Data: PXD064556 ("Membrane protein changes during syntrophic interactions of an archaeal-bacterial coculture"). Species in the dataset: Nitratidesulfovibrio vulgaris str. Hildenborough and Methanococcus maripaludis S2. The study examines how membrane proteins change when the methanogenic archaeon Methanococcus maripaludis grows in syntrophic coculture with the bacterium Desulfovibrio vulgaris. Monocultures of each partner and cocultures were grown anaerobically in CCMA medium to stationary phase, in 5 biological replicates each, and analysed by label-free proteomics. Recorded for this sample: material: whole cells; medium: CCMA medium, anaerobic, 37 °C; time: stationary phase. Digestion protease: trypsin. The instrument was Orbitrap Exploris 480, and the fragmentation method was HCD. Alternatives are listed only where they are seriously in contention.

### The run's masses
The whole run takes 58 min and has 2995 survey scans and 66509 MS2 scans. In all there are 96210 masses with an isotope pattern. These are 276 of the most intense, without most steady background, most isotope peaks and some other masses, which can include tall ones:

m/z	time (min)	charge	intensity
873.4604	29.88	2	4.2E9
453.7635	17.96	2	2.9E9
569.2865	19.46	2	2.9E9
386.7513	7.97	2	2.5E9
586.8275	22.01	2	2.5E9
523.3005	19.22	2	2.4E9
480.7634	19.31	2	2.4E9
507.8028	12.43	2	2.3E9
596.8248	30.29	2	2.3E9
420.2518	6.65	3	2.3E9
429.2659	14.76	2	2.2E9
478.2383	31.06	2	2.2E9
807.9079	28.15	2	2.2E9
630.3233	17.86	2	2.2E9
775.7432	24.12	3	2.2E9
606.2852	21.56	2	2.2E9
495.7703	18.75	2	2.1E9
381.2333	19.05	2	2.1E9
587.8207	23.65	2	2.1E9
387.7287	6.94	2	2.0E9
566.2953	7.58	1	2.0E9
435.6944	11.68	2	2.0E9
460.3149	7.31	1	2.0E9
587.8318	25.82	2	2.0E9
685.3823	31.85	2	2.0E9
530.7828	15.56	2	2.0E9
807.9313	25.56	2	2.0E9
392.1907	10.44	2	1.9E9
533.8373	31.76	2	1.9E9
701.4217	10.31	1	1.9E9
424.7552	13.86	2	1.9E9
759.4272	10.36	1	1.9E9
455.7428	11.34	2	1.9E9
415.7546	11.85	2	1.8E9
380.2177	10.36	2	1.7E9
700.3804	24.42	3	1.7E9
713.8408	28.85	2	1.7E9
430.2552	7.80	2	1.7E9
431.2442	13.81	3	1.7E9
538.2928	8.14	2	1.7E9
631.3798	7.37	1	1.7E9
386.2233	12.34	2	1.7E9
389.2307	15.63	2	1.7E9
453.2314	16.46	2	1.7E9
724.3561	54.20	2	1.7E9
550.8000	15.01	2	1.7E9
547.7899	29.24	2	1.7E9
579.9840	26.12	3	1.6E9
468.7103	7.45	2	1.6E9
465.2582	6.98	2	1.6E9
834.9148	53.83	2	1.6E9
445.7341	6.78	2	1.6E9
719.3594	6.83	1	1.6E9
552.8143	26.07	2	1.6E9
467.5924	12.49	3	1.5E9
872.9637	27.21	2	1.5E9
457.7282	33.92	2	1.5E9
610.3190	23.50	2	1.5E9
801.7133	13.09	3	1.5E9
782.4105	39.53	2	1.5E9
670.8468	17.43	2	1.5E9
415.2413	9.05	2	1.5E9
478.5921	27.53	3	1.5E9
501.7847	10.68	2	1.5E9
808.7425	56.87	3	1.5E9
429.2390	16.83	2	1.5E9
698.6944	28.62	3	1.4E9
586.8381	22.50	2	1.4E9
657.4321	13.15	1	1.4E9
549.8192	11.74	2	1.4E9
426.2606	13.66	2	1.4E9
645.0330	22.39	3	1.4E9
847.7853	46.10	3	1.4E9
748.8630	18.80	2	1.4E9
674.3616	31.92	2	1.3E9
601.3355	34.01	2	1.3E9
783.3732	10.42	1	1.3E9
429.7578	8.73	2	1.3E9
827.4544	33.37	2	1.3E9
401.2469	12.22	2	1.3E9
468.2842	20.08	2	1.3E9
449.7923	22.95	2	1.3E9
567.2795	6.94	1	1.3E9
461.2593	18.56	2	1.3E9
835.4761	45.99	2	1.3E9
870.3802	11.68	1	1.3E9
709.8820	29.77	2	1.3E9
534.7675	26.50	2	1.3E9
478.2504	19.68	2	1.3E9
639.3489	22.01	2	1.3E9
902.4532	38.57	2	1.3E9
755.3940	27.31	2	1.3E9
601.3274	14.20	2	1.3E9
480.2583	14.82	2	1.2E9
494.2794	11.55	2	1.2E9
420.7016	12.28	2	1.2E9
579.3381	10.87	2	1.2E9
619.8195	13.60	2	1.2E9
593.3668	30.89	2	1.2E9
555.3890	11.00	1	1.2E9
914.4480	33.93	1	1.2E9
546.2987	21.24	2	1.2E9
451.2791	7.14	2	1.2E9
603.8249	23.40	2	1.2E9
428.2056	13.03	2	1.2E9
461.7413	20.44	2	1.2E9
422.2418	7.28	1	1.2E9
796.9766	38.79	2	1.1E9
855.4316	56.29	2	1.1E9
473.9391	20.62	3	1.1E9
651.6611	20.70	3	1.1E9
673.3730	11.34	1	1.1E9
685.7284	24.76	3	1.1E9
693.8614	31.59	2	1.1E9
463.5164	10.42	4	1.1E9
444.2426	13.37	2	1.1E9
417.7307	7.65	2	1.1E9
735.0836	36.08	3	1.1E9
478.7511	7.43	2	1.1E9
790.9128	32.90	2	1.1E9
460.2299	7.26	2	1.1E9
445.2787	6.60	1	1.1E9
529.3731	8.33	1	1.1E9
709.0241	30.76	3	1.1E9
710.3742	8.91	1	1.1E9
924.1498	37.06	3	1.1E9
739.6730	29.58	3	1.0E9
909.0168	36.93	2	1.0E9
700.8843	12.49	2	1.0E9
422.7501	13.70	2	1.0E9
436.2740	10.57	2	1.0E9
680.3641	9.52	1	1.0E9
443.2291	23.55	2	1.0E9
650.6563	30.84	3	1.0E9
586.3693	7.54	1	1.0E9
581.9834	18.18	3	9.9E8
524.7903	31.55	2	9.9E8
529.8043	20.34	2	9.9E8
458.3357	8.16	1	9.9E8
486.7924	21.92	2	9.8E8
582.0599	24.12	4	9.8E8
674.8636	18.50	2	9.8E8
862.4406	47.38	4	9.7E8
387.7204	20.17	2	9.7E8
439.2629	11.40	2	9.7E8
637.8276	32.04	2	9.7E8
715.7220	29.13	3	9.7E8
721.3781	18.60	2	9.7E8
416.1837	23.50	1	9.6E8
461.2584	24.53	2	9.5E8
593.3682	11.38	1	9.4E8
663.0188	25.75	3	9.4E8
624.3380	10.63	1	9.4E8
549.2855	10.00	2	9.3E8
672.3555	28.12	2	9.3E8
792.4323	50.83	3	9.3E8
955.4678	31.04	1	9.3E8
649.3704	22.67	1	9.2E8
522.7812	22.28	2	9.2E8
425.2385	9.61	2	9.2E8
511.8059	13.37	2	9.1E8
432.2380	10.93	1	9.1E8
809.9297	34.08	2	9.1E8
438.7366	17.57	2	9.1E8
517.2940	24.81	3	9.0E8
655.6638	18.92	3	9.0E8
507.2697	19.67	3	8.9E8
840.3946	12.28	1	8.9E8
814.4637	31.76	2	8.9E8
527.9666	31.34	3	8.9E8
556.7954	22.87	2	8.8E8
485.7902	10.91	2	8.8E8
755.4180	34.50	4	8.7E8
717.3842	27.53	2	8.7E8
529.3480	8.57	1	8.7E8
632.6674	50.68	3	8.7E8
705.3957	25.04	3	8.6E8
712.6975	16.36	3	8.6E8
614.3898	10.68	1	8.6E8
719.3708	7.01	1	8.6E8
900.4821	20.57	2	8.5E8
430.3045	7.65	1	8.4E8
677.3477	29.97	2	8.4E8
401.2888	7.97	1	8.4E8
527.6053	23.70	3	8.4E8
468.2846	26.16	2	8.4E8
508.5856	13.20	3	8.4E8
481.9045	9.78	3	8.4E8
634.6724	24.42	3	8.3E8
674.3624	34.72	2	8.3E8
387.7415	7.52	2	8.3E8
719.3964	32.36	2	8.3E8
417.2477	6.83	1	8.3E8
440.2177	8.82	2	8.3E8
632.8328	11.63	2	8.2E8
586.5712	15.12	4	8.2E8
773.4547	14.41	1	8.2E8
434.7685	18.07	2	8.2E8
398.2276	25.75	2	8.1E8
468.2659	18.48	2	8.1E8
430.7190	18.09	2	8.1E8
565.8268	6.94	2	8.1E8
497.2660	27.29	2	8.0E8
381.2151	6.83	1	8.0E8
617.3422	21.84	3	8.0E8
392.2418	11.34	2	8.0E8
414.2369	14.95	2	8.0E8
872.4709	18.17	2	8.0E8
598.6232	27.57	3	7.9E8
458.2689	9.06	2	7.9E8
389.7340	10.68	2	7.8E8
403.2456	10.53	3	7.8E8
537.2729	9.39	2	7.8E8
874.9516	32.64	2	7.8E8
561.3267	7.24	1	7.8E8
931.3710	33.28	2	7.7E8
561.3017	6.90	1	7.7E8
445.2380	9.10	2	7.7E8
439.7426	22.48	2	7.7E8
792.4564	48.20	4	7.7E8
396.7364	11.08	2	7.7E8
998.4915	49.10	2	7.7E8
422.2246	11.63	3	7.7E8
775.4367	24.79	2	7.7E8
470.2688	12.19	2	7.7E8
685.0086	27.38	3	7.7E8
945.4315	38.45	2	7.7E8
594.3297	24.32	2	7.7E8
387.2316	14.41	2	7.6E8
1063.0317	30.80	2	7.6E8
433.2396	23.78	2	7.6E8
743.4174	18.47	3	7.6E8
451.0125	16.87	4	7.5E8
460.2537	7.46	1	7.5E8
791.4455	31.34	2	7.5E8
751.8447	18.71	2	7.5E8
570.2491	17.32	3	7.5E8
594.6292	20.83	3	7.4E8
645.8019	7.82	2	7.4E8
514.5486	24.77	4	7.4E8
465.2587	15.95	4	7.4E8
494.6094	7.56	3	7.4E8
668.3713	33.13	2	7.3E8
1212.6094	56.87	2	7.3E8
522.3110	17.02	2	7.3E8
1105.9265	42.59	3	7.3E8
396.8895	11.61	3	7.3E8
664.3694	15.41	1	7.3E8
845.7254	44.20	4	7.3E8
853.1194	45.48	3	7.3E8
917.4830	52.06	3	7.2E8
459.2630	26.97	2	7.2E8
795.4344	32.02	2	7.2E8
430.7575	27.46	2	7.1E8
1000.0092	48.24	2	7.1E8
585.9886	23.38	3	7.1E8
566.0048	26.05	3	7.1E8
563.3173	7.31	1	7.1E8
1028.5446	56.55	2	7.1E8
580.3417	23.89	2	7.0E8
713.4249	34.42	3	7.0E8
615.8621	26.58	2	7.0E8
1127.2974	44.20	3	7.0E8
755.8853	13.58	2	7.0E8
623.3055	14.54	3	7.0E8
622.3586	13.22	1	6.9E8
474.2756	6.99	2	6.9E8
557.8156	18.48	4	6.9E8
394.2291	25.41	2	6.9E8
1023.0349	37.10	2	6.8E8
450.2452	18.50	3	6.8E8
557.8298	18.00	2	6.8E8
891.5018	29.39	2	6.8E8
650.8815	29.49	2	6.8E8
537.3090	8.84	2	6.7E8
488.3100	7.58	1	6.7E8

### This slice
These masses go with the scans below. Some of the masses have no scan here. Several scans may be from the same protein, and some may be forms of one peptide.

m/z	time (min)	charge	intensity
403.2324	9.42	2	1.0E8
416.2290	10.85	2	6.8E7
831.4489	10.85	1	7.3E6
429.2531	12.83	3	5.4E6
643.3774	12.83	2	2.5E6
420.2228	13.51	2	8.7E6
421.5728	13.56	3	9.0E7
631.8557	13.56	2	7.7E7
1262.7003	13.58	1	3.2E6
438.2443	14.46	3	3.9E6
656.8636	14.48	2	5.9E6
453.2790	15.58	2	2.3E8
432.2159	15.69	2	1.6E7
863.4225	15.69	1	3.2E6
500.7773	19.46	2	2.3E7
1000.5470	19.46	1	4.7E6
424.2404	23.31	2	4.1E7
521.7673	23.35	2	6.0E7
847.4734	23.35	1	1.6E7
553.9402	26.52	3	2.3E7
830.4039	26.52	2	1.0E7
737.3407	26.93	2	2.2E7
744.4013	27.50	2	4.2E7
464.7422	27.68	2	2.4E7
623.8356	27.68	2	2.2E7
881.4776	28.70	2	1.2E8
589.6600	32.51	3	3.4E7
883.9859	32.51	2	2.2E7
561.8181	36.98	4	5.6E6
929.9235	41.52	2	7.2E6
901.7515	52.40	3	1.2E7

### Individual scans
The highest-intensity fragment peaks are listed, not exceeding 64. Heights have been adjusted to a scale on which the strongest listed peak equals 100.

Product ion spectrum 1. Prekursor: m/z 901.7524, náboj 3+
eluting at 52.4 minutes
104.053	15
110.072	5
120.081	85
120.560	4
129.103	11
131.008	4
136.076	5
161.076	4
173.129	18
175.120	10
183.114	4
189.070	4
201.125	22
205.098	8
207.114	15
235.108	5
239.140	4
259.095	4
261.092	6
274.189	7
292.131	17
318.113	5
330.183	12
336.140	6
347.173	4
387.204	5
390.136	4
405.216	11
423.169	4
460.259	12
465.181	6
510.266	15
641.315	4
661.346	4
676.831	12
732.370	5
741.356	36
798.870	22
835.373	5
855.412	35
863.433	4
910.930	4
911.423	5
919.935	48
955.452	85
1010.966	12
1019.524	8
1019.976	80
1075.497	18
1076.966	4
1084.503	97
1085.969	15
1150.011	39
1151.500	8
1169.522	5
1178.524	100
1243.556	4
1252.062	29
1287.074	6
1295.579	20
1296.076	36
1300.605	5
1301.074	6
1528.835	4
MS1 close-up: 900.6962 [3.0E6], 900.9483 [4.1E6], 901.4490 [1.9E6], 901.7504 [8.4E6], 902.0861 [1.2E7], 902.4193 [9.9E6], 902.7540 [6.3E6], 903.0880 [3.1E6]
Fragment ions:
175.120,y1
661.346,y5
863.433,y7
1019.524,y8
510.266,y8^2
641.315,y10^2
676.831,y11^2
741.356,y12^2
798.870,y13^2
855.412,y14^2
919.935,y15^2
955.452,y16^2
1019.976,y17^2
1084.503,y18^2
1150.011,y19^2
1178.524,y20^2
1252.062,y21^2
1295.579,y22^2
201.125,b2
405.216,b4
910.930,y15-H2O^2
911.423,y15-NH3^2
1010.966,y17-H2O^2
1075.497,y18-H2O^2
1169.522,y20-H2O^2
1243.556,y21-NH3^2
1287.074,y22-NH3^2
183.114,b2-H2O
330.183,b3-H2O
387.204,b4-H2O
173.129,a2
161.076,GM-CO internal
189.070,GM internal
205.098,FG internal
207.114,SF-CO internal
235.108,SF internal
259.095,EE internal
261.092,ME internal
292.131,SFG internal
318.113,GME internal
336.140,FGM internal
390.136,MEE internal
423.169,SFGM internal
465.181,FGME internal
104.053,Imm-M
120.081,Imm-F
1296.076,y22^2+i
Best match: LSFGMEEAELDEAFDRMAAWTQR
Reliability: high, 99%
Competing matches: n/a

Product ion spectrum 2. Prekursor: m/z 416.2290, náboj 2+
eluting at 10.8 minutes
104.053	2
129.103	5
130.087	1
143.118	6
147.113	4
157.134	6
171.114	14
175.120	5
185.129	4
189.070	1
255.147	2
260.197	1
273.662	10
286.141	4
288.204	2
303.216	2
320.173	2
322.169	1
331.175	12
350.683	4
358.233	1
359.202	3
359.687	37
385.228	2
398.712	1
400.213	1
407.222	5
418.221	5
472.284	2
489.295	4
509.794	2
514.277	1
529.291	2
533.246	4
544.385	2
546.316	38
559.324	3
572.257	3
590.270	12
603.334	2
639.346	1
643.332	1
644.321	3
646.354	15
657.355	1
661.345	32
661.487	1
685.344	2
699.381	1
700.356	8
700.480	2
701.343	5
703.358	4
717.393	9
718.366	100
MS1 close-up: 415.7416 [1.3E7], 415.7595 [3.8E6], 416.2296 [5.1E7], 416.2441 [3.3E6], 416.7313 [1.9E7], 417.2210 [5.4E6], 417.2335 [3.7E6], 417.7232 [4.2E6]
Fragment ions:
147.113,y1
303.216,y2
489.295,y3
546.316,y4
273.662,y4^2
661.345,y5
331.175,y5^2
718.366,y6
359.687,y6^2
171.114,b2
286.141,b3
685.344,b6
129.103,y1-H2O
130.087,y1-NH3
529.291,y4-NH3
643.332,y5-H2O
644.321,y5-NH3
322.169,y5-H2O^2
700.356,y6-H2O
701.343,y6-NH3
350.683,y6-H2O^2
143.118,a2
407.222,precursor-H2O^2
400.213,GWR internal
Best match: LGDGWRK
Reliability: high, 99%
Competing matches: n/a

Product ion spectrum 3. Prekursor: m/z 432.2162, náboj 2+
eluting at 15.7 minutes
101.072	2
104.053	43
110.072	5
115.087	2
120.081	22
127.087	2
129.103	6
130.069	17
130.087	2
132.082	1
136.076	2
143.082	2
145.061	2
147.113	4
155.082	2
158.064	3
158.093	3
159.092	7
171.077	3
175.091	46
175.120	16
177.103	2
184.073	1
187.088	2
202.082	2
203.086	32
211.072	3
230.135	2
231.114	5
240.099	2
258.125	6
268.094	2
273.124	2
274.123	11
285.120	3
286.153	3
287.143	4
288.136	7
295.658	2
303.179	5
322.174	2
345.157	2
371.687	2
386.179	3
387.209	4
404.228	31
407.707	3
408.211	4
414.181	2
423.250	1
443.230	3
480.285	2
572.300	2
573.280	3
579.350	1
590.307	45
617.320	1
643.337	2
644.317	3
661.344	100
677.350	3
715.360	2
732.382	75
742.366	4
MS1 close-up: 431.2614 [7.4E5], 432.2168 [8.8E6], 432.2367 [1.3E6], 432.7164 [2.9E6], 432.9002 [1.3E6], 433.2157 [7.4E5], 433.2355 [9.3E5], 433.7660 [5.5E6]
Fragment ions:
175.120,y1
303.179,y2
404.228,y3
590.307,y4
295.658,y4^2
661.344,y5
732.382,y6
203.086,b2
274.123,b3
158.093,y1-NH3
286.153,y2-NH3
572.300,y4-H2O
573.280,y4-NH3
287.143,y4-NH3^2
643.337,y5-H2O
644.317,y5-NH3
322.174,y5-H2O^2
715.360,y6-NH3
175.091,a2
115.087,AA-CO internal
143.082,AA internal
258.125,AW internal
288.136,WT internal
101.072,Imm-Q
104.053,Imm-M
159.092,Imm-W
Best match: MAAWTQR
Reliability: high, 99%
Competing matches: n/a

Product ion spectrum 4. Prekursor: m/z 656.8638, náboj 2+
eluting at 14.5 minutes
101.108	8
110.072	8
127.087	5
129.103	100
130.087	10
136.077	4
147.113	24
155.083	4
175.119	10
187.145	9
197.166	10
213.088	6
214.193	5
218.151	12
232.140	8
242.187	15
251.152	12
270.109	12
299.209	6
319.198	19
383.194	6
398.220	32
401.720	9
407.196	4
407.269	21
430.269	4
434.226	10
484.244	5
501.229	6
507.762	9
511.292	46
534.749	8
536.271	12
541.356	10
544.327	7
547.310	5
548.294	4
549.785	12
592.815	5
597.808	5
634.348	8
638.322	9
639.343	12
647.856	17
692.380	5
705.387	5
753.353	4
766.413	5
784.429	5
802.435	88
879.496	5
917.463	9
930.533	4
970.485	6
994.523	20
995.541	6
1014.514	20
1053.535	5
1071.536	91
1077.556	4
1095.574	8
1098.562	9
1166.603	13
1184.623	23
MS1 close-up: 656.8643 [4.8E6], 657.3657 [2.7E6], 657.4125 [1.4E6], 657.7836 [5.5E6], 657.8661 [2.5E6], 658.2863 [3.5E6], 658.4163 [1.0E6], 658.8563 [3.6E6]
Fragment ions:
147.113,y1
218.151,y2
319.198,y3
434.226,y4
547.310,y5
634.348,y6
705.387,y7
802.435,y8
401.720,y8^2
917.463,y9
1014.514,y10
507.762,y10^2
1071.536,y11
536.271,y11^2
1184.623,y12
592.815,y12^2
242.187,b2
299.209,b3
511.292,b5
766.413,b8
879.496,b9
994.523,b10
1095.574,b11
548.294,b11^2
1166.603,b12
129.103,y1-H2O
130.087,y1-NH3
784.429,y8-H2O
1053.535,y11-H2O
1077.556,b11-H2O
101.108,a1
214.193,a2
647.856,precursor-H2O^2
127.087,GP-CO internal
155.083,GP internal
213.088,PD internal
270.109,GPD internal
383.194,IGPD internal
484.244,PASID internal
Best match: KIGPDPASIDTAK
Reliability: high, 99%
Competing matches: n/a

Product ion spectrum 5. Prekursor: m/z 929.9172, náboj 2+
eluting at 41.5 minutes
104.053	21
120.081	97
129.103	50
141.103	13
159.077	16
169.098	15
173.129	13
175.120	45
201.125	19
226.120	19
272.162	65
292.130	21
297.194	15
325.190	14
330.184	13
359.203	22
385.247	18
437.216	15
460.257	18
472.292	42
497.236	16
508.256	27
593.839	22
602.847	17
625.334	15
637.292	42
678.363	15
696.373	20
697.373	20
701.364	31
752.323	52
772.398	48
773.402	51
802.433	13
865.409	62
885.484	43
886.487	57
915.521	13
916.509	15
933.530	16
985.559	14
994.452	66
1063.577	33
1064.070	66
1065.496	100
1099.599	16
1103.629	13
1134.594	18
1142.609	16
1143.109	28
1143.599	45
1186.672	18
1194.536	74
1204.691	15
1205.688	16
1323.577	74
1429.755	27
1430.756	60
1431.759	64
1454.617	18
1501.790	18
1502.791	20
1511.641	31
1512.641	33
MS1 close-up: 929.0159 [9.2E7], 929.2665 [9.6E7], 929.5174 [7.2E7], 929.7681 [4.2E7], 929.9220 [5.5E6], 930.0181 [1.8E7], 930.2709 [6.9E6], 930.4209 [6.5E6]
Fragment ions:
175.120,y1
437.216,y3
508.256,y4
637.292,y5
752.323,y6
865.409,y7
994.452,y8
1065.496,y9
1194.536,y10
1323.577,y11
1454.617,y12
1511.641,y13
201.125,b2
330.184,b3-H2O
173.129,a2
292.130,SFG internal
104.053,Imm-M
120.081,Imm-F
1512.641,y13+i
Best match: LSFGMEEAELDEAFDR
Reliability: high, 99%
Competing matches: n/a
Likely interfering peptide: TGIITFKGNGLTLLGTPAGVGDKAPSFNVLANDLSPR (4+), giving b2 159.077, b3 272.162, y3 359.203, b4 385.247, y4 472.292, y6 701.364, y7 772.398, y8 885.484, y13 1429.755

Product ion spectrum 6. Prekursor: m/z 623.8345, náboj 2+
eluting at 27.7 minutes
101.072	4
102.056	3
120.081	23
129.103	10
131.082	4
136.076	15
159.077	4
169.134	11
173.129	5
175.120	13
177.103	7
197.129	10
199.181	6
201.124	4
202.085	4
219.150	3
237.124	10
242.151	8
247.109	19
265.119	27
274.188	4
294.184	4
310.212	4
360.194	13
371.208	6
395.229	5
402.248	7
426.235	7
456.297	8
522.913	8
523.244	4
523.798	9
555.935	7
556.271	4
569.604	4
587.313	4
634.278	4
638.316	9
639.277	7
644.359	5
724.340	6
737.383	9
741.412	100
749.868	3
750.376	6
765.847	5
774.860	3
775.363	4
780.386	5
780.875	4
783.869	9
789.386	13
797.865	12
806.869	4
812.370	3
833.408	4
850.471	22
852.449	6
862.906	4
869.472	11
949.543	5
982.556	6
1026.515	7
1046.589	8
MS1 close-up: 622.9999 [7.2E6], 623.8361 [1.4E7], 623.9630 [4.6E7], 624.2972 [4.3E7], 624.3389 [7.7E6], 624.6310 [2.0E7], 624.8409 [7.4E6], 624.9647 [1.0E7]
Fragment ions:
175.120,y1
456.297,y4
644.359,y6
741.412,y7
371.208,y7^2
869.472,y8
982.556,y9
265.119,b2
852.449,y8-NH3
247.109,b2-H2O
360.194,b3-H2O
237.124,a2
242.151,LQ internal
101.072,Imm-Q
136.076,Imm-Y
Best match: YTLQPGMPALR
Reliability: fairly high, 90%
Competing matches: n/a
Likely interfering peptide: VTPVLVTQDFK (2+), giving b2 201.124, y2 294.184, y5 638.316, y6 737.383, y7 850.471, y8 949.543, y9 1046.589

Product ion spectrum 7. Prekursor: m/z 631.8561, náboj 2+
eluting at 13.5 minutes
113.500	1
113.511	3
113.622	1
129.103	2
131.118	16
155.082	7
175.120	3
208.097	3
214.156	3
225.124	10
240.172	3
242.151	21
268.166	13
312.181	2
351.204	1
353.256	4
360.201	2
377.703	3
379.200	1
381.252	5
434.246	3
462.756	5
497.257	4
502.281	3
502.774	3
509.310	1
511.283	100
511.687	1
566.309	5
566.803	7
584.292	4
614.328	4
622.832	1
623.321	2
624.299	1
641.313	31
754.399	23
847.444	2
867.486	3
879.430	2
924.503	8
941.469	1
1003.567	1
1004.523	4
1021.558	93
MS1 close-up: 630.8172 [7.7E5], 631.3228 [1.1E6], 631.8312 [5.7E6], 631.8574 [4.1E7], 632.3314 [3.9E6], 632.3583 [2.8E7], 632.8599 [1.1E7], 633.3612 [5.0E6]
Fragment ions:
175.120,y1
360.201,y3
497.257,y4
584.292,y5
641.313,y6
754.399,y7
377.703,y7^2
867.486,y8
434.246,y8^2
924.503,y9
462.756,y9^2
1021.558,y10
511.283,y10^2
242.151,b2
509.310,b5
1004.523,y10-NH3
502.281,y10-H2O^2
502.774,y10-NH3^2
566.309,y11-H2O^2
566.803,y11-NH3^2
225.124,b2-NH3
379.200,b4-NH3
214.156,a2
155.082,PG internal
268.166,PGI internal
381.252,PGII internal
Best match: LQPGIIGSHANR
Reliability: high, 99%
Competing matches: n/a

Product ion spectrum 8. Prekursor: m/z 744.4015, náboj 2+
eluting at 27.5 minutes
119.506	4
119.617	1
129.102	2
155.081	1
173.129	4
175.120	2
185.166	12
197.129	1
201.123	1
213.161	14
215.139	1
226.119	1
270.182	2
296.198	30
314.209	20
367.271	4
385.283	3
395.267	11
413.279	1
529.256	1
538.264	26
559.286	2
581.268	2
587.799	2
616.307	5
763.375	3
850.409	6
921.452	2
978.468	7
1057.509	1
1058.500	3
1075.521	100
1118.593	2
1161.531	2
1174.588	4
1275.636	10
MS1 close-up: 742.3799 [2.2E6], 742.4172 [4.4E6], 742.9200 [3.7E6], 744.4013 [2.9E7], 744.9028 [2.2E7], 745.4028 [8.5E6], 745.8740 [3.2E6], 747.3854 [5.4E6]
Fragment ions:
175.120,y1
559.286,y5
616.307,y6
763.375,y7
850.409,y8
921.452,y9
978.468,y10
1075.521,y11
538.264,y11^2
1174.588,y12
587.799,y12^2
1275.636,y13
213.161,b2
314.209,b3
413.279,b4
1057.509,y11-H2O
1058.500,y11-NH3
529.256,y11-H2O^2
296.198,b3-H2O
395.267,b4-H2O
185.166,a2
385.283,a4
155.081,PG internal
173.129,TV-CO internal
197.129,VP internal
201.123,TV internal
215.139,IT internal
226.119,PGA internal
Best match: VITVPGASFGPTGER
Reliability: high, 99%
Competing matches: n/a

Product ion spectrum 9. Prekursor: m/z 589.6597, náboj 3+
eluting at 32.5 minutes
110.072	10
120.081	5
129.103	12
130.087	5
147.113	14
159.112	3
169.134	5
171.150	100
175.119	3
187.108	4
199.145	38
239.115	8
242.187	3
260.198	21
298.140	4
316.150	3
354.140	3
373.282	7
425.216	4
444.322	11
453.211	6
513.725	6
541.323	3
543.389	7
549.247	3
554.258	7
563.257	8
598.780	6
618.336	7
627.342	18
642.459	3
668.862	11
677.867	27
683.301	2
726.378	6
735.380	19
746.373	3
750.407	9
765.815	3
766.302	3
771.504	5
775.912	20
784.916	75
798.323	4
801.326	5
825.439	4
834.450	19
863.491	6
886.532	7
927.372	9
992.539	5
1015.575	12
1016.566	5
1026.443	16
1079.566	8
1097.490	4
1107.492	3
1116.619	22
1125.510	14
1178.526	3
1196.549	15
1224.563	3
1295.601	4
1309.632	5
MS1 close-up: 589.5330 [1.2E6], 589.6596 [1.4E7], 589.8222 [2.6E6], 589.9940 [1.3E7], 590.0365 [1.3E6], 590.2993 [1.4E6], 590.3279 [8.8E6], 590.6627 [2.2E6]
Fragment ions:
147.113,y1
260.198,y2
373.282,y3
444.322,y4
543.389,y5
642.459,y6
771.504,y7
886.532,y8
1015.575,y9
1116.619,y10
627.342,y11^2
677.867,y12^2
735.380,y13^2
784.916,y14^2
834.450,y15^2
199.145,b2
1125.510,b10
563.257,b10^2
129.103,y1-H2O
130.087,y1-NH3
242.187,y2-H2O
618.336,y11-H2O^2
668.862,y12-H2O^2
726.378,y13-H2O^2
775.912,y14-H2O^2
825.439,y15-H2O^2
1107.492,b10-H2O
554.258,b10-H2O^2
171.150,a2
239.115,TH internal
354.140,DTH internal
453.211,VDTH internal
110.072,Imm-H
Best match: VVVDTHTEDEVVAILK
Reliability: high, 99%
Competing matches: n/a
Likely interfering peptide: VSEIFDVELK (2+), giving b2 187.108, b3 316.150, y6 750.407, y7 863.491, y8 992.539, y9 1079.566

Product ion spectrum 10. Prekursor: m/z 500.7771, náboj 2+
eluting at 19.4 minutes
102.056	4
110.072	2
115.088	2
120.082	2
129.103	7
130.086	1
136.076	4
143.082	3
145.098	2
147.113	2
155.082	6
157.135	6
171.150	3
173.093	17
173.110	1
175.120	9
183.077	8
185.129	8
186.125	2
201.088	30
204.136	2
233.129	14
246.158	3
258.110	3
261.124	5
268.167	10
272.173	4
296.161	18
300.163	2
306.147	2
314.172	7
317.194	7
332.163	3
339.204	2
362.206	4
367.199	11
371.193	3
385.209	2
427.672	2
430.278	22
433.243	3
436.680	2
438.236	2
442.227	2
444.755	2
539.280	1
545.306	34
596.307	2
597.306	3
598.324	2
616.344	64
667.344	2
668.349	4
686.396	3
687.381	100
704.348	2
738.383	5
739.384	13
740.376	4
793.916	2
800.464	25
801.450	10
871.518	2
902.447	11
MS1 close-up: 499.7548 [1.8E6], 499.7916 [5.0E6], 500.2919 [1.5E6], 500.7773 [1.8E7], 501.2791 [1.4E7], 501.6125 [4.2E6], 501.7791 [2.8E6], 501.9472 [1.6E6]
Fragment ions:
175.120,y1
246.158,y2
317.194,y3
430.278,y4
545.306,y5
616.344,y6
687.381,y7
800.464,y8
201.088,b2
314.172,b3
385.209,b4
183.077,b2-H2O
296.161,b3-H2O
367.199,b4-H2O
438.236,b5-H2O
102.056,a1
173.093,a2
115.088,AA-CO internal
143.082,AA internal
157.135,AI-CO internal
185.129,AI internal
258.110,AAD internal
371.193,IAAD internal
Best match: EAIAADLAAR
Reliability: high, 99%
Competing matches: n/a

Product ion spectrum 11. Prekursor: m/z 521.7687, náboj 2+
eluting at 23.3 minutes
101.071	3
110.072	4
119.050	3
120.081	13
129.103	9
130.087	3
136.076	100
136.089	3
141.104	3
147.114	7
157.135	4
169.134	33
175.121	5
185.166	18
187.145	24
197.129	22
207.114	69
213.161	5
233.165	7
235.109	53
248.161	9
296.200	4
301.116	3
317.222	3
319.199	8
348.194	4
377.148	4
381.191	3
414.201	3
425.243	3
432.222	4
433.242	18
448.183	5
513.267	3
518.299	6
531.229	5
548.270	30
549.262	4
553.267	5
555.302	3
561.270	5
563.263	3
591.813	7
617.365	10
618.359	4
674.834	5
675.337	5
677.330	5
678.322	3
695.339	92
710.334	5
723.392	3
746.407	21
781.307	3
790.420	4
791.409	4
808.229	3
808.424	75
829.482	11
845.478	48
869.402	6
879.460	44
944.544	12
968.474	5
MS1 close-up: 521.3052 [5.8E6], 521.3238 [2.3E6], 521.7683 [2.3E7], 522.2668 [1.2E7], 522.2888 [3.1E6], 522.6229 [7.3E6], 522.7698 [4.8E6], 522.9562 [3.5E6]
Fragment ions:
147.114,y1
248.161,y2
319.199,y3
433.242,y4
548.270,y5
695.339,y6
808.424,y7
879.460,y8
235.109,b2
348.194,b3
129.103,y1-H2O
130.087,y1-NH3
677.330,y6-H2O
790.420,y7-H2O
207.114,a2
301.116,DNA internal
377.148,FDN internal
448.183,FDNA internal
120.081,Imm-F
136.076,Imm-Y
Best match: YAIFDNATK
Reliability: high, 99%
Competing matches: n/a

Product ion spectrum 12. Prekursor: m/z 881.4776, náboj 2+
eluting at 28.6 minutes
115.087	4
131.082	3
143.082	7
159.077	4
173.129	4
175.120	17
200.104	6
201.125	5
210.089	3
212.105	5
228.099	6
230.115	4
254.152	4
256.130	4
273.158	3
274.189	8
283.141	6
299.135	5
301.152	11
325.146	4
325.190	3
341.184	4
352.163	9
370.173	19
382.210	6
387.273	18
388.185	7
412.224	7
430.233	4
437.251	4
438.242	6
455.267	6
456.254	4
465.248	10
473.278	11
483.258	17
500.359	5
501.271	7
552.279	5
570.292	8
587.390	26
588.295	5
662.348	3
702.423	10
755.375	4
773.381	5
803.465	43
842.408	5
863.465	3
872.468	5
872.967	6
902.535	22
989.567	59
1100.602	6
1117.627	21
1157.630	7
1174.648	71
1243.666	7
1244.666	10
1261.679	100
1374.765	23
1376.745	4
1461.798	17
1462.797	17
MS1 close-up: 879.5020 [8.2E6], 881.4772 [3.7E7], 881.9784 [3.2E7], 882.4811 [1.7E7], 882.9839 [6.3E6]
Fragment ions:
175.120,y1
274.189,y2
387.273,y3
500.359,y4
587.390,y5
702.423,y6
803.465,y7
902.535,y8
989.567,y9
1117.627,y10
1174.648,y11
1261.679,y12
1374.765,y13
1461.798,y14
143.082,b2
200.104,b3
301.152,b4
388.185,b5
501.271,b6
773.381,b9
1100.602,y10-NH3
1157.630,y11-NH3
1243.666,y12-H2O
283.141,b4-H2O
370.173,b5-H2O
483.258,b6-H2O
570.292,b7-H2O
755.375,b9-H2O
842.408,b10-H2O
115.087,a2
273.158,a4
872.468,precursor-H2O^2
872.967,precursor-NH3^2
131.082,GT-CO internal
159.077,GT internal
173.129,SL-CO internal
201.125,SL internal
212.105,AGT-H2O internal
230.115,AGT internal
1244.666,y12-H2O+i
1462.797,y14+i
Best match: AAGTSLSGQSVTDSILVR
Reliability: high, 99%
Competing matches: n/a

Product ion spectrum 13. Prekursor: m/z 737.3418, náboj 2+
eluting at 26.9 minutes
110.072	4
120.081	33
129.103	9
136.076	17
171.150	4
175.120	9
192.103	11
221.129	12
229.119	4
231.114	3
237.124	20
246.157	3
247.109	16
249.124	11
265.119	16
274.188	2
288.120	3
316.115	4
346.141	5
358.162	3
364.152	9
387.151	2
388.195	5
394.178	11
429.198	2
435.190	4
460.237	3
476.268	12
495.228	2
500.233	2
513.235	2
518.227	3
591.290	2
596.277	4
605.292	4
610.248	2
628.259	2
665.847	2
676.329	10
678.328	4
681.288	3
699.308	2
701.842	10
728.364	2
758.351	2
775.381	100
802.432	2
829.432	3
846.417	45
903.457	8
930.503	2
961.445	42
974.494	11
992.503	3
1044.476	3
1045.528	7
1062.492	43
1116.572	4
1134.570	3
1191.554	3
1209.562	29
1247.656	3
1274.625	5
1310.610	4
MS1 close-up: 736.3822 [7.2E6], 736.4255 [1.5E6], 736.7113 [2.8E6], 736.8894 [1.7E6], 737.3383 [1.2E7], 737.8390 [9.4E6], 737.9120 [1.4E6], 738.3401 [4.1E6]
Fragment ions:
175.120,y1
246.157,y2
476.268,y4
591.290,y5
678.328,y6
775.381,y7
388.195,y7^2
846.417,y8
961.445,y9
1062.492,y10
1209.562,y11
1310.610,y12
265.119,b2
513.235,b4
628.259,b5
699.308,b6
758.351,y7-NH3
1044.476,y10-H2O
1191.554,y11-H2O
596.277,y11-H2O^2
247.109,b2-H2O
394.178,b3-H2O
495.228,b4-H2O
610.248,b5-H2O
681.288,b6-H2O
237.124,a2
221.129,TF-CO internal
231.114,TF-H2O internal
249.124,TF internal
288.120,TDA internal
346.141,FTD-H2O internal
364.152,FTD internal
435.190,FTDA internal
120.081,Imm-F
136.076,Imm-Y
Best match: YTFTDAPSDMVAR
Reliability: high, 99%
Competing matches: n/a

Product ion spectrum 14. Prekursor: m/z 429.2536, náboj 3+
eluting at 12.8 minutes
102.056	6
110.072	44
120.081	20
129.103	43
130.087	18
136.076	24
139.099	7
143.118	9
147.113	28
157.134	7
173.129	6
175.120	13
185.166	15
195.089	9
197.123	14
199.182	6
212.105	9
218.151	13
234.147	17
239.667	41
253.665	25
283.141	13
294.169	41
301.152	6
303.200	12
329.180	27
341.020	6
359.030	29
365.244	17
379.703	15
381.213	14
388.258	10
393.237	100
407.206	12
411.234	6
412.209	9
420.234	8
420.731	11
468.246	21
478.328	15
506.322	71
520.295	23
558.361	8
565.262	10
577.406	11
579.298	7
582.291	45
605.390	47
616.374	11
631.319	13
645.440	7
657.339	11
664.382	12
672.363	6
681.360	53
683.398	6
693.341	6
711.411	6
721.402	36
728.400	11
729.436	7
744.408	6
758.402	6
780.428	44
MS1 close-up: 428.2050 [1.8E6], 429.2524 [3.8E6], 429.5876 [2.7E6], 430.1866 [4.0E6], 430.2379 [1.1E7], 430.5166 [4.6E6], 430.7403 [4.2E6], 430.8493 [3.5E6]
Fragment ions:
147.113,y1
234.147,y2
381.213,y3
468.246,y4
582.291,y5
681.360,y6
780.428,y7
294.169,b2
393.237,b3
197.123,b3^2
506.322,b4
253.665,b4^2
605.390,b5
303.200,b5^2
129.103,y1-H2O
130.087,y1-NH3
565.262,y5-NH3
365.244,a3
478.328,a4
283.141,VNS-H2O internal
301.152,VNS internal
110.072,Imm-H
120.081,Imm-F
Best match: RHVIVVNSFSK
Reliability: high, 99%
Competing matches: n/a

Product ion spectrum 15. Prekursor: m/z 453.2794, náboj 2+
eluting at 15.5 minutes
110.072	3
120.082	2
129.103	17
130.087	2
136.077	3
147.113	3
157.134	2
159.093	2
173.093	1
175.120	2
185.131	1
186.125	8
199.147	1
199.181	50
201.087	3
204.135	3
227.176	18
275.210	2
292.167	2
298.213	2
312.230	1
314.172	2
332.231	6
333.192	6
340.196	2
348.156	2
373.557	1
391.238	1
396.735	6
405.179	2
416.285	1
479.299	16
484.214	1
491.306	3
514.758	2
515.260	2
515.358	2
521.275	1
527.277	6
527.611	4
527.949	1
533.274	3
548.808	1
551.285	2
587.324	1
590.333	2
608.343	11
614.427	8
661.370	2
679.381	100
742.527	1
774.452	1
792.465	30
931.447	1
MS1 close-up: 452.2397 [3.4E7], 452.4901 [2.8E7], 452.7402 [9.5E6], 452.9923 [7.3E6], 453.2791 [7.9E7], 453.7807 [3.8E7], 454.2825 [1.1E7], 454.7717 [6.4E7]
Fragment ions:
147.113,y1
275.210,y2
332.231,y3
479.299,y4
608.343,y5
679.381,y6
340.196,y6^2
792.465,y7
396.735,y7^2
227.176,b2
298.213,b3
129.103,y1-H2O
130.087,y1-NH3
590.333,y5-H2O
661.370,y6-H2O
774.452,y7-H2O
199.181,a2
157.134,LA-CO internal
173.093,AE-CO internal
185.131,LA internal
186.125,GK internal
201.087,AE internal
314.172,LAE internal
333.192,FGK internal
348.156,AEF internal
405.179,AEFG internal
120.082,Imm-F
Best match: LLAEFGKK
Reliability: high, 99%
Competing matches: n/a
Likely interfering peptide: YKVVLVGK (2+), giving y2 204.135, b2 292.167, b3 391.238, y4 416.285, y5 515.358, y6 614.427, y7 742.527

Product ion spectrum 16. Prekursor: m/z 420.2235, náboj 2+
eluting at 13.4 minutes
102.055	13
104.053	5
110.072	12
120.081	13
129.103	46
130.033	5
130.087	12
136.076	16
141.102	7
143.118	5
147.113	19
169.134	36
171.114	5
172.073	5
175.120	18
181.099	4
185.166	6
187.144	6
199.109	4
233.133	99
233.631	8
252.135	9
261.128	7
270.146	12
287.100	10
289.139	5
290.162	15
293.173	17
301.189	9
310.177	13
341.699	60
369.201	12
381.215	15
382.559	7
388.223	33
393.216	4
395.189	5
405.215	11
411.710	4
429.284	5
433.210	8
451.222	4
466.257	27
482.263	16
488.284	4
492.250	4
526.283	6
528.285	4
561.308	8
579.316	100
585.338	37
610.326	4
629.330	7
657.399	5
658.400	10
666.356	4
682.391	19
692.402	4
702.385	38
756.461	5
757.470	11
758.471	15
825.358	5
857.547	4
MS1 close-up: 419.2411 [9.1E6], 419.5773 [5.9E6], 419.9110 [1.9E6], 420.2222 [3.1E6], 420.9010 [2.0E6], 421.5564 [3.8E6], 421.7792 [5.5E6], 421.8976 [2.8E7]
Fragment ions:
147.113,y1
310.177,y2
381.215,y3
482.263,y4
579.316,y5
290.162,y5^2
692.402,y6
261.128,b2
129.103,y1-H2O
130.087,y1-NH3
561.308,y5-H2O
629.330,b6-CH4SO
233.133,a2
388.223,precursor-CH4SO^2
411.710,precursor-NH3^2
252.135,PTA-H2O internal
270.146,PTA internal
433.210,PTAY internal
104.053,Imm-M
136.076,Imm-Y
Best match: M(+15.99)LPTAYK
Reliability: high, 99%
Competing matches: n/a
Likely interfering peptide: IGNDVVEVKGPK (3+), giving b2 171.114, y3 301.189, y4 429.284, y6 657.399, y7 756.461

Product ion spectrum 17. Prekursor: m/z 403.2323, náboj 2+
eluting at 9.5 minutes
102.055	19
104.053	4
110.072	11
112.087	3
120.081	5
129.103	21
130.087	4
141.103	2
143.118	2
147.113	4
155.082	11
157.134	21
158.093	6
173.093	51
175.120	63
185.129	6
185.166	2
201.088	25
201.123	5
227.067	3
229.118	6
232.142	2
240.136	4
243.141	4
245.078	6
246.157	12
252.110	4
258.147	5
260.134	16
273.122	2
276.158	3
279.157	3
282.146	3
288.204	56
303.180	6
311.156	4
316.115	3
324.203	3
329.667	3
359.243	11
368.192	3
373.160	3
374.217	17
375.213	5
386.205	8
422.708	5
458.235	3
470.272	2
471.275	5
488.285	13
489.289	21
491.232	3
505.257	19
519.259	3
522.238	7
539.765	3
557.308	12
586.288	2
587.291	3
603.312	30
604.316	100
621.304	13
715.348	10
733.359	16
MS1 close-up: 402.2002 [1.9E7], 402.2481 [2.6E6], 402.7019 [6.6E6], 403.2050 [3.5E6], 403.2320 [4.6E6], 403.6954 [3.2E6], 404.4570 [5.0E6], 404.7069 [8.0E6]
Fragment ions: nothing assigned
Best match: no reliable match

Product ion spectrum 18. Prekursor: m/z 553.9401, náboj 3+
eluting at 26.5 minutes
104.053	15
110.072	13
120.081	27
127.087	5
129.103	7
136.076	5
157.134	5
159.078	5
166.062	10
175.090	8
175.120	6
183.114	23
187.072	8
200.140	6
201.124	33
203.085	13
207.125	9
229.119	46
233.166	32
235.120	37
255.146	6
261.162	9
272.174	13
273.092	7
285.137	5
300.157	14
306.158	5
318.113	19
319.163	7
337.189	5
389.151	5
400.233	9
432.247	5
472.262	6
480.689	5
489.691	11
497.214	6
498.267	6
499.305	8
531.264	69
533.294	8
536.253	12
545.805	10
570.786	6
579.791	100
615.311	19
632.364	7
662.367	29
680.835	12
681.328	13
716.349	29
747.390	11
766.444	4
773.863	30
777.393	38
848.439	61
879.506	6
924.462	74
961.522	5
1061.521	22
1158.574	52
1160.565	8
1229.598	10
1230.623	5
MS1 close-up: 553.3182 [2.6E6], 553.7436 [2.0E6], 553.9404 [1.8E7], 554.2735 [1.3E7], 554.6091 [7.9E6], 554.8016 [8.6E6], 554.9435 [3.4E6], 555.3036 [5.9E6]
Fragment ions:
175.120,y1
272.174,y2
400.233,y3
499.305,y4
662.367,y5
777.393,y6
924.462,y7
1061.521,y8
531.264,y8^2
1158.574,y9
579.791,y9^2
615.311,y10^2
680.835,y11^2
716.349,y12^2
773.863,y13^2
229.119,b2
300.157,b3
255.146,y2-NH3
570.786,y9-H2O^2
201.124,a2
159.078,DA-CO internal
175.090,AM-CO internal
187.072,DA internal
203.085,AM internal
207.125,PH-CO internal
235.120,PH internal
285.137,HF internal
306.158,APH internal
318.113,DAM internal
389.151,DAMA internal
497.214,PHFD internal
104.053,Imm-M
110.072,Imm-H
120.081,Imm-F
136.076,Imm-Y
Best match: LDAMAPHFDYVQPR
Reliability: high, 99%
Competing matches: n/a
Likely interfering peptide: FLTDVTIGDK (2+), giving b2 261.162, y3 319.163, y4 432.247, y5 533.294, y6 632.364, y7 747.390, y8 848.439, y9 961.522

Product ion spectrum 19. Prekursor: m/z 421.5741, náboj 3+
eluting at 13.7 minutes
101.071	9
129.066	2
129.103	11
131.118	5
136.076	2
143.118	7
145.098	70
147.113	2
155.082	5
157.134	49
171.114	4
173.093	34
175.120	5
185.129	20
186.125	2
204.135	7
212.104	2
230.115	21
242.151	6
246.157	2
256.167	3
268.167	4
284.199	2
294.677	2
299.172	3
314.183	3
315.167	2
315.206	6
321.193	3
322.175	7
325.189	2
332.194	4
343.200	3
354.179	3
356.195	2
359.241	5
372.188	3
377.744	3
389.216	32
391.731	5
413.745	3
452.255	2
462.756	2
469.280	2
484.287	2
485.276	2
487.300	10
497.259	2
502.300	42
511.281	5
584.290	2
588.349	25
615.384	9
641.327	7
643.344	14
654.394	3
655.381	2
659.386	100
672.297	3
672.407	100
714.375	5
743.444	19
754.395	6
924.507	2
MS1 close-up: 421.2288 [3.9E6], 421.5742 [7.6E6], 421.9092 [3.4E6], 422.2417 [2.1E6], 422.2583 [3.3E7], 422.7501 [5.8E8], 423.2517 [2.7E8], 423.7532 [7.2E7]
Same neutral mass as scan 7, in a different charge state and at about the same time. Recurring here: that scan's b2, y1, y4, y5, y7, y9, y9^2 and y10^2.
Fragment ions:
175.120,y1
497.259,y4
584.290,y5
754.395,y7
924.507,y9
462.756,y9^2
511.281,y10^2
242.151,b2
452.255,b9^2
321.193,b3-H2O
322.175,b3-NH3
101.071,Imm-Q
Best match: LQPGIIGSHANR
Reliability: fairly high, 90%
Competing matches: n/a
Likely interfering peptide: AIATQLAR (2+), giving b2 185.129, y2 246.157, b3 256.167, y3 359.241, b5 485.276, y4 487.300, y5 588.349, y6 659.386

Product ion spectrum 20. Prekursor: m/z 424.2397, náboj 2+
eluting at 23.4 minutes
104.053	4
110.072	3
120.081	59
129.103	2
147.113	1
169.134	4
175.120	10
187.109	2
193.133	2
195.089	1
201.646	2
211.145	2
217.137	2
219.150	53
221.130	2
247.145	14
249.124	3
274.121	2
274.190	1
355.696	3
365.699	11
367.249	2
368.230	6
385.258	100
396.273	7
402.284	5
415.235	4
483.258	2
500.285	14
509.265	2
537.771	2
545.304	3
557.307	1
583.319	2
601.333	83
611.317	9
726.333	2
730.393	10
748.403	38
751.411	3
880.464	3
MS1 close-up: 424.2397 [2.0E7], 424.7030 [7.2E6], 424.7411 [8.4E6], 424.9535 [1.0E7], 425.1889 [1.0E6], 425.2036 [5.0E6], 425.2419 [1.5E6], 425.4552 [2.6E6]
Fragment ions:
175.120,y1
385.258,y3
500.285,y4
601.333,y5
748.403,y6
247.145,b2
367.249,y3-H2O
368.230,y3-NH3
483.258,y4-NH3
583.319,y5-H2O
730.393,y6-H2O
365.699,y6-H2O^2
219.150,a2
415.235,precursor-H2O^2
211.145,PL internal
221.130,FT-CO internal
249.124,FT internal
120.081,Imm-F
Best match: VFTDPLR
Reliability: high, 99%
Competing matches: n/a

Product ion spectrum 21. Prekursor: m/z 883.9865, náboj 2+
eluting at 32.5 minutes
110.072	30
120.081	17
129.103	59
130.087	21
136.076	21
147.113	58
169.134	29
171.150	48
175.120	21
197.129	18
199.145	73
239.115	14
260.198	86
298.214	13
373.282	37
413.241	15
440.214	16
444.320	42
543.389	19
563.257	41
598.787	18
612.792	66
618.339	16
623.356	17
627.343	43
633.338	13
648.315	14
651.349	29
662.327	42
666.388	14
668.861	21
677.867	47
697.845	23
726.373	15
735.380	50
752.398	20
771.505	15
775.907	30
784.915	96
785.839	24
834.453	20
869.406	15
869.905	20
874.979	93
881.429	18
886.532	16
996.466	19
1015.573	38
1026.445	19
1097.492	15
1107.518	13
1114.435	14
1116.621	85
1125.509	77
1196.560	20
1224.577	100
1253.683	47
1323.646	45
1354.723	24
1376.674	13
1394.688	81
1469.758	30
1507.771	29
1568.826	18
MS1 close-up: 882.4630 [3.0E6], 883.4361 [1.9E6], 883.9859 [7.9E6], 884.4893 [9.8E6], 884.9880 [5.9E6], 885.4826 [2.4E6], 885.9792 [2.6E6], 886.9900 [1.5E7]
The same neutral mass as scan 9, in a different charge state and at about the same time. Recurring here: scan 9's y8, y9, y10, y11^2, y12^2, y13^2, y14^2 and y15^2.
Fragment ions:
147.113,y1
260.198,y2
373.282,y3
444.320,y4
543.389,y5
771.505,y7
886.532,y8
1015.573,y9
1116.621,y10
1253.683,y11
627.343,y11^2
1354.723,y12
677.867,y12^2
1469.758,y13
735.380,y13^2
1568.826,y14
784.915,y14^2
834.453,y15^2
199.145,b2
298.214,b3
413.241,b4
651.349,b6
752.398,b7
996.466,b9
1125.509,b10
563.257,b10^2
1224.577,b11
612.792,b11^2
1323.646,b12
662.327,b12^2
1394.688,b13
697.845,b13^2
1507.771,b14
129.103,y1-H2O
130.087,y1-NH3
618.339,y11-H2O^2
668.861,y12-H2O^2
726.373,y13-H2O^2
775.907,y14-H2O^2
633.338,b6-H2O
1376.674,b13-H2O
171.150,a2
623.356,a6
874.979,precursor-H2O^2
239.115,TH internal
110.072,Imm-H
Best match: VVVDTHTEDEVVAILK
Reliability: high, 99%
Competing matches: n/a

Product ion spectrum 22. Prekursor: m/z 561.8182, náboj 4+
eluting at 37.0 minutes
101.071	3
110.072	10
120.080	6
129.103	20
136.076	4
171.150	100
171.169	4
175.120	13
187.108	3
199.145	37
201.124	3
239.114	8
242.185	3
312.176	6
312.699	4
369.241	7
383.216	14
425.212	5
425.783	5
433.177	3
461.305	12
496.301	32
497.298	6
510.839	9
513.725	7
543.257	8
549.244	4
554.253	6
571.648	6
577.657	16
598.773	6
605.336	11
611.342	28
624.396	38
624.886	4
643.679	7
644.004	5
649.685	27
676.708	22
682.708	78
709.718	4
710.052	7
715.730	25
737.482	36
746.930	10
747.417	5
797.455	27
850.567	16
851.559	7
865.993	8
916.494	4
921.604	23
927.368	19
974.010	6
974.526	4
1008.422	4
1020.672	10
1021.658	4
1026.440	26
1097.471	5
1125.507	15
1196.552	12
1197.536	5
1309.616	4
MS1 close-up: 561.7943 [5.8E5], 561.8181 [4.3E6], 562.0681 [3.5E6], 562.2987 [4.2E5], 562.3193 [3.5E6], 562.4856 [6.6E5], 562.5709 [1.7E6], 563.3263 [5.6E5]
Compared with scan 21, the neutral mass is about 477.29 Da heavier. The peaks in common include that scan's b2 and b10. Moved by the same mass: scan 21's y1 to 624.396 (y5 here), y2 to 737.482 (y6 here), y3 to 850.567 (y7 here), y4 to 921.604 (y8 here), y5 to 1020.672 (y9 here).
Fragment ions:
175.120,y1
312.176,y2
383.216,y3
496.301,y4
624.396,y5
312.699,y5^2
737.482,y6
369.241,y6^2
850.567,y7
425.783,y7^2
921.604,y8
461.305,y8^2
1020.672,y9
510.839,y9^2
746.930,y13^2
797.455,y14^2
865.993,y15^2
577.657,y15^3
611.342,y16^3
974.010,y17^2
649.685,y17^3
682.708,y18^3
715.730,y19^3
199.145,b2
1125.507,b10
554.253,b10-H2O^2
171.150,a2
239.114,TH internal
242.185,LK internal
110.072,Imm-H
Best match: VVVDTHTEDEVVAILKLAHR
Reliability: high, 99%
Competing matches: n/a

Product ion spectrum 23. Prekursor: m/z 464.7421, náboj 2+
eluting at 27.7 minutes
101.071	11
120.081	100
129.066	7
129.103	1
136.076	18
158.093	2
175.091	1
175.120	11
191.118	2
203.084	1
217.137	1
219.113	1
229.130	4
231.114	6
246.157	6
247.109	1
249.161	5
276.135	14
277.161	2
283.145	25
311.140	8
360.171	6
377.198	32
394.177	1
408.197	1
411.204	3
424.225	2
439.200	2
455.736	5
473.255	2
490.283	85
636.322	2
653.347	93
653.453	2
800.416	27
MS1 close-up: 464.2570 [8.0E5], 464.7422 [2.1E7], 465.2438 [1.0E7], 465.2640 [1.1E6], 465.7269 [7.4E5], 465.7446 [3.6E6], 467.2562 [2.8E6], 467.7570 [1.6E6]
Fragment ions:
175.120,y1
246.157,y2
377.198,y3
490.283,y4
653.347,y5
800.416,y6
129.066,b2
276.135,b3
439.200,b4
158.093,y1-NH3
229.130,y2-NH3
360.171,y3-NH3
473.255,y4-NH3
636.322,y5-NH3
101.071,a2
411.204,a4
455.736,precursor-H2O^2
175.091,MA-CO internal
191.118,AF-CO internal
203.084,MA internal
219.113,AF internal
283.145,FY-CO internal
311.140,FY internal
408.197,YIM internal
424.225,FYI internal
120.081,Imm-F
136.076,Imm-Y
Best match: GAFYIMAR
Reliability: high, 99%
Competing matches: n/a

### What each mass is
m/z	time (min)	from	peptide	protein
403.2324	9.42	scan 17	not assigned	-
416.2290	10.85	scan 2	LGDGWRK	D-lactate dehydrogenase (cytochrome) (Q72FG1)
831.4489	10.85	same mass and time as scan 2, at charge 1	LGDGWRK	D-lactate dehydrogenase (cytochrome) (Q72FG1)
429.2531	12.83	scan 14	RHVIVVNSFSK	Aminotransferase (Q72F23)
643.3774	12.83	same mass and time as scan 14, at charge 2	RHVIVVNSFSK	Aminotransferase (Q72F23)
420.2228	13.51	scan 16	M(+15.99)LPTAYK	D-lactate dehydrogenase (cytochrome) (Q72FG1)
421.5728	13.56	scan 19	LQPGIIGSHANR	D-lactate dehydrogenase (cytochrome) (Q72FG1)
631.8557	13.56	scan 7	LQPGIIGSHANR	D-lactate dehydrogenase (cytochrome) (Q72FG1)
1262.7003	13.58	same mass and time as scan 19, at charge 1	LQPGIIGSHANR	D-lactate dehydrogenase (cytochrome) (Q72FG1)
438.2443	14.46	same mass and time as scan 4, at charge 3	KIGPDPASIDTAK	D-lactate dehydrogenase (cytochrome) (Q72FG1)
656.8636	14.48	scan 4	KIGPDPASIDTAK	D-lactate dehydrogenase (cytochrome) (Q72FG1)
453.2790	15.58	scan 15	LLAEFGKK	D-lactate dehydrogenase (cytochrome) (Q72FG1)
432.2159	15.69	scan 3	MAAWTQR	Aminotransferase (Q72F23)
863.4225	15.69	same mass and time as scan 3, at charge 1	MAAWTQR	Aminotransferase (Q72F23)
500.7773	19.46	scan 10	EAIAADLAAR	Aminotransferase (Q72F23)
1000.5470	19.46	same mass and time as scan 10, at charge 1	EAIAADLAAR	Aminotransferase (Q72F23)
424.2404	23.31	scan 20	VFTDPLR	D-lactate dehydrogenase (cytochrome) (Q72FG1)
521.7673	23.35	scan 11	YAIFDNATK	D-lactate dehydrogenase (cytochrome) (Q72FG1)
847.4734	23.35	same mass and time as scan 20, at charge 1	VFTDPLR	D-lactate dehydrogenase (cytochrome) (Q72FG1)
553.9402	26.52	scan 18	LDAMAPHFDYVQPR	Aminotransferase (Q72F23)
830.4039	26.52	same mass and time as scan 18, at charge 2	LDAMAPHFDYVQPR	Aminotransferase (Q72F23)
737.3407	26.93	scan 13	YTFTDAPSDMVAR	Aminotransferase (Q72F23)
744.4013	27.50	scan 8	VITVPGASFGPTGER	Aminotransferase (Q72F23)
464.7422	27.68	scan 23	GAFYIMAR	Aminotransferase (Q72F23)
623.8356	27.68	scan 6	YTLQPGMPALR	Aminotransferase (Q72F23)
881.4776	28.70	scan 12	AAGTSLSGQSVTDSILVR	D-lactate dehydrogenase (cytochrome) (Q72FG1)
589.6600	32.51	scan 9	VVVDTHTEDEVVAILK	D-lactate dehydrogenase (cytochrome) (Q72FG1)
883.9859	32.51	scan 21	VVVDTHTEDEVVAILK	D-lactate dehydrogenase (cytochrome) (Q72FG1)
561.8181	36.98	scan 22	VVVDTHTEDEVVAILKLAHR	D-lactate dehydrogenase (cytochrome) (Q72FG1)
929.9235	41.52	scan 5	LSFGMEEAELDEAFDR	Aminotransferase (Q72F23)
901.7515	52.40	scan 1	LSFGMEEAELDEAFDRMAAWTQR	Aminotransferase (Q72F23)

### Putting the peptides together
- Scans 1, 3, 5, 6, 8, 10, 13, 14, 18 and 23: 10 peptides of Aminotransferase (DVU_0392, Q72F23, Nitratidesulfovibrio vulgaris). These scans cover residues 65-85, 228-238, 308-342, 350-364 and 368-390 of its 399 residues.
- Scans 2, 4, 7, 9, 11, 12, 15, 16, 19, 20, 21 and 22: 10 peptides of D-lactate dehydrogenase (cytochrome) (DVU_0253, Q72FG1, Nitratidesulfovibrio vulgaris). These scans cover residues 1-7, 22-28, 45-64, 73-106 and 109-140 of its 941 residues.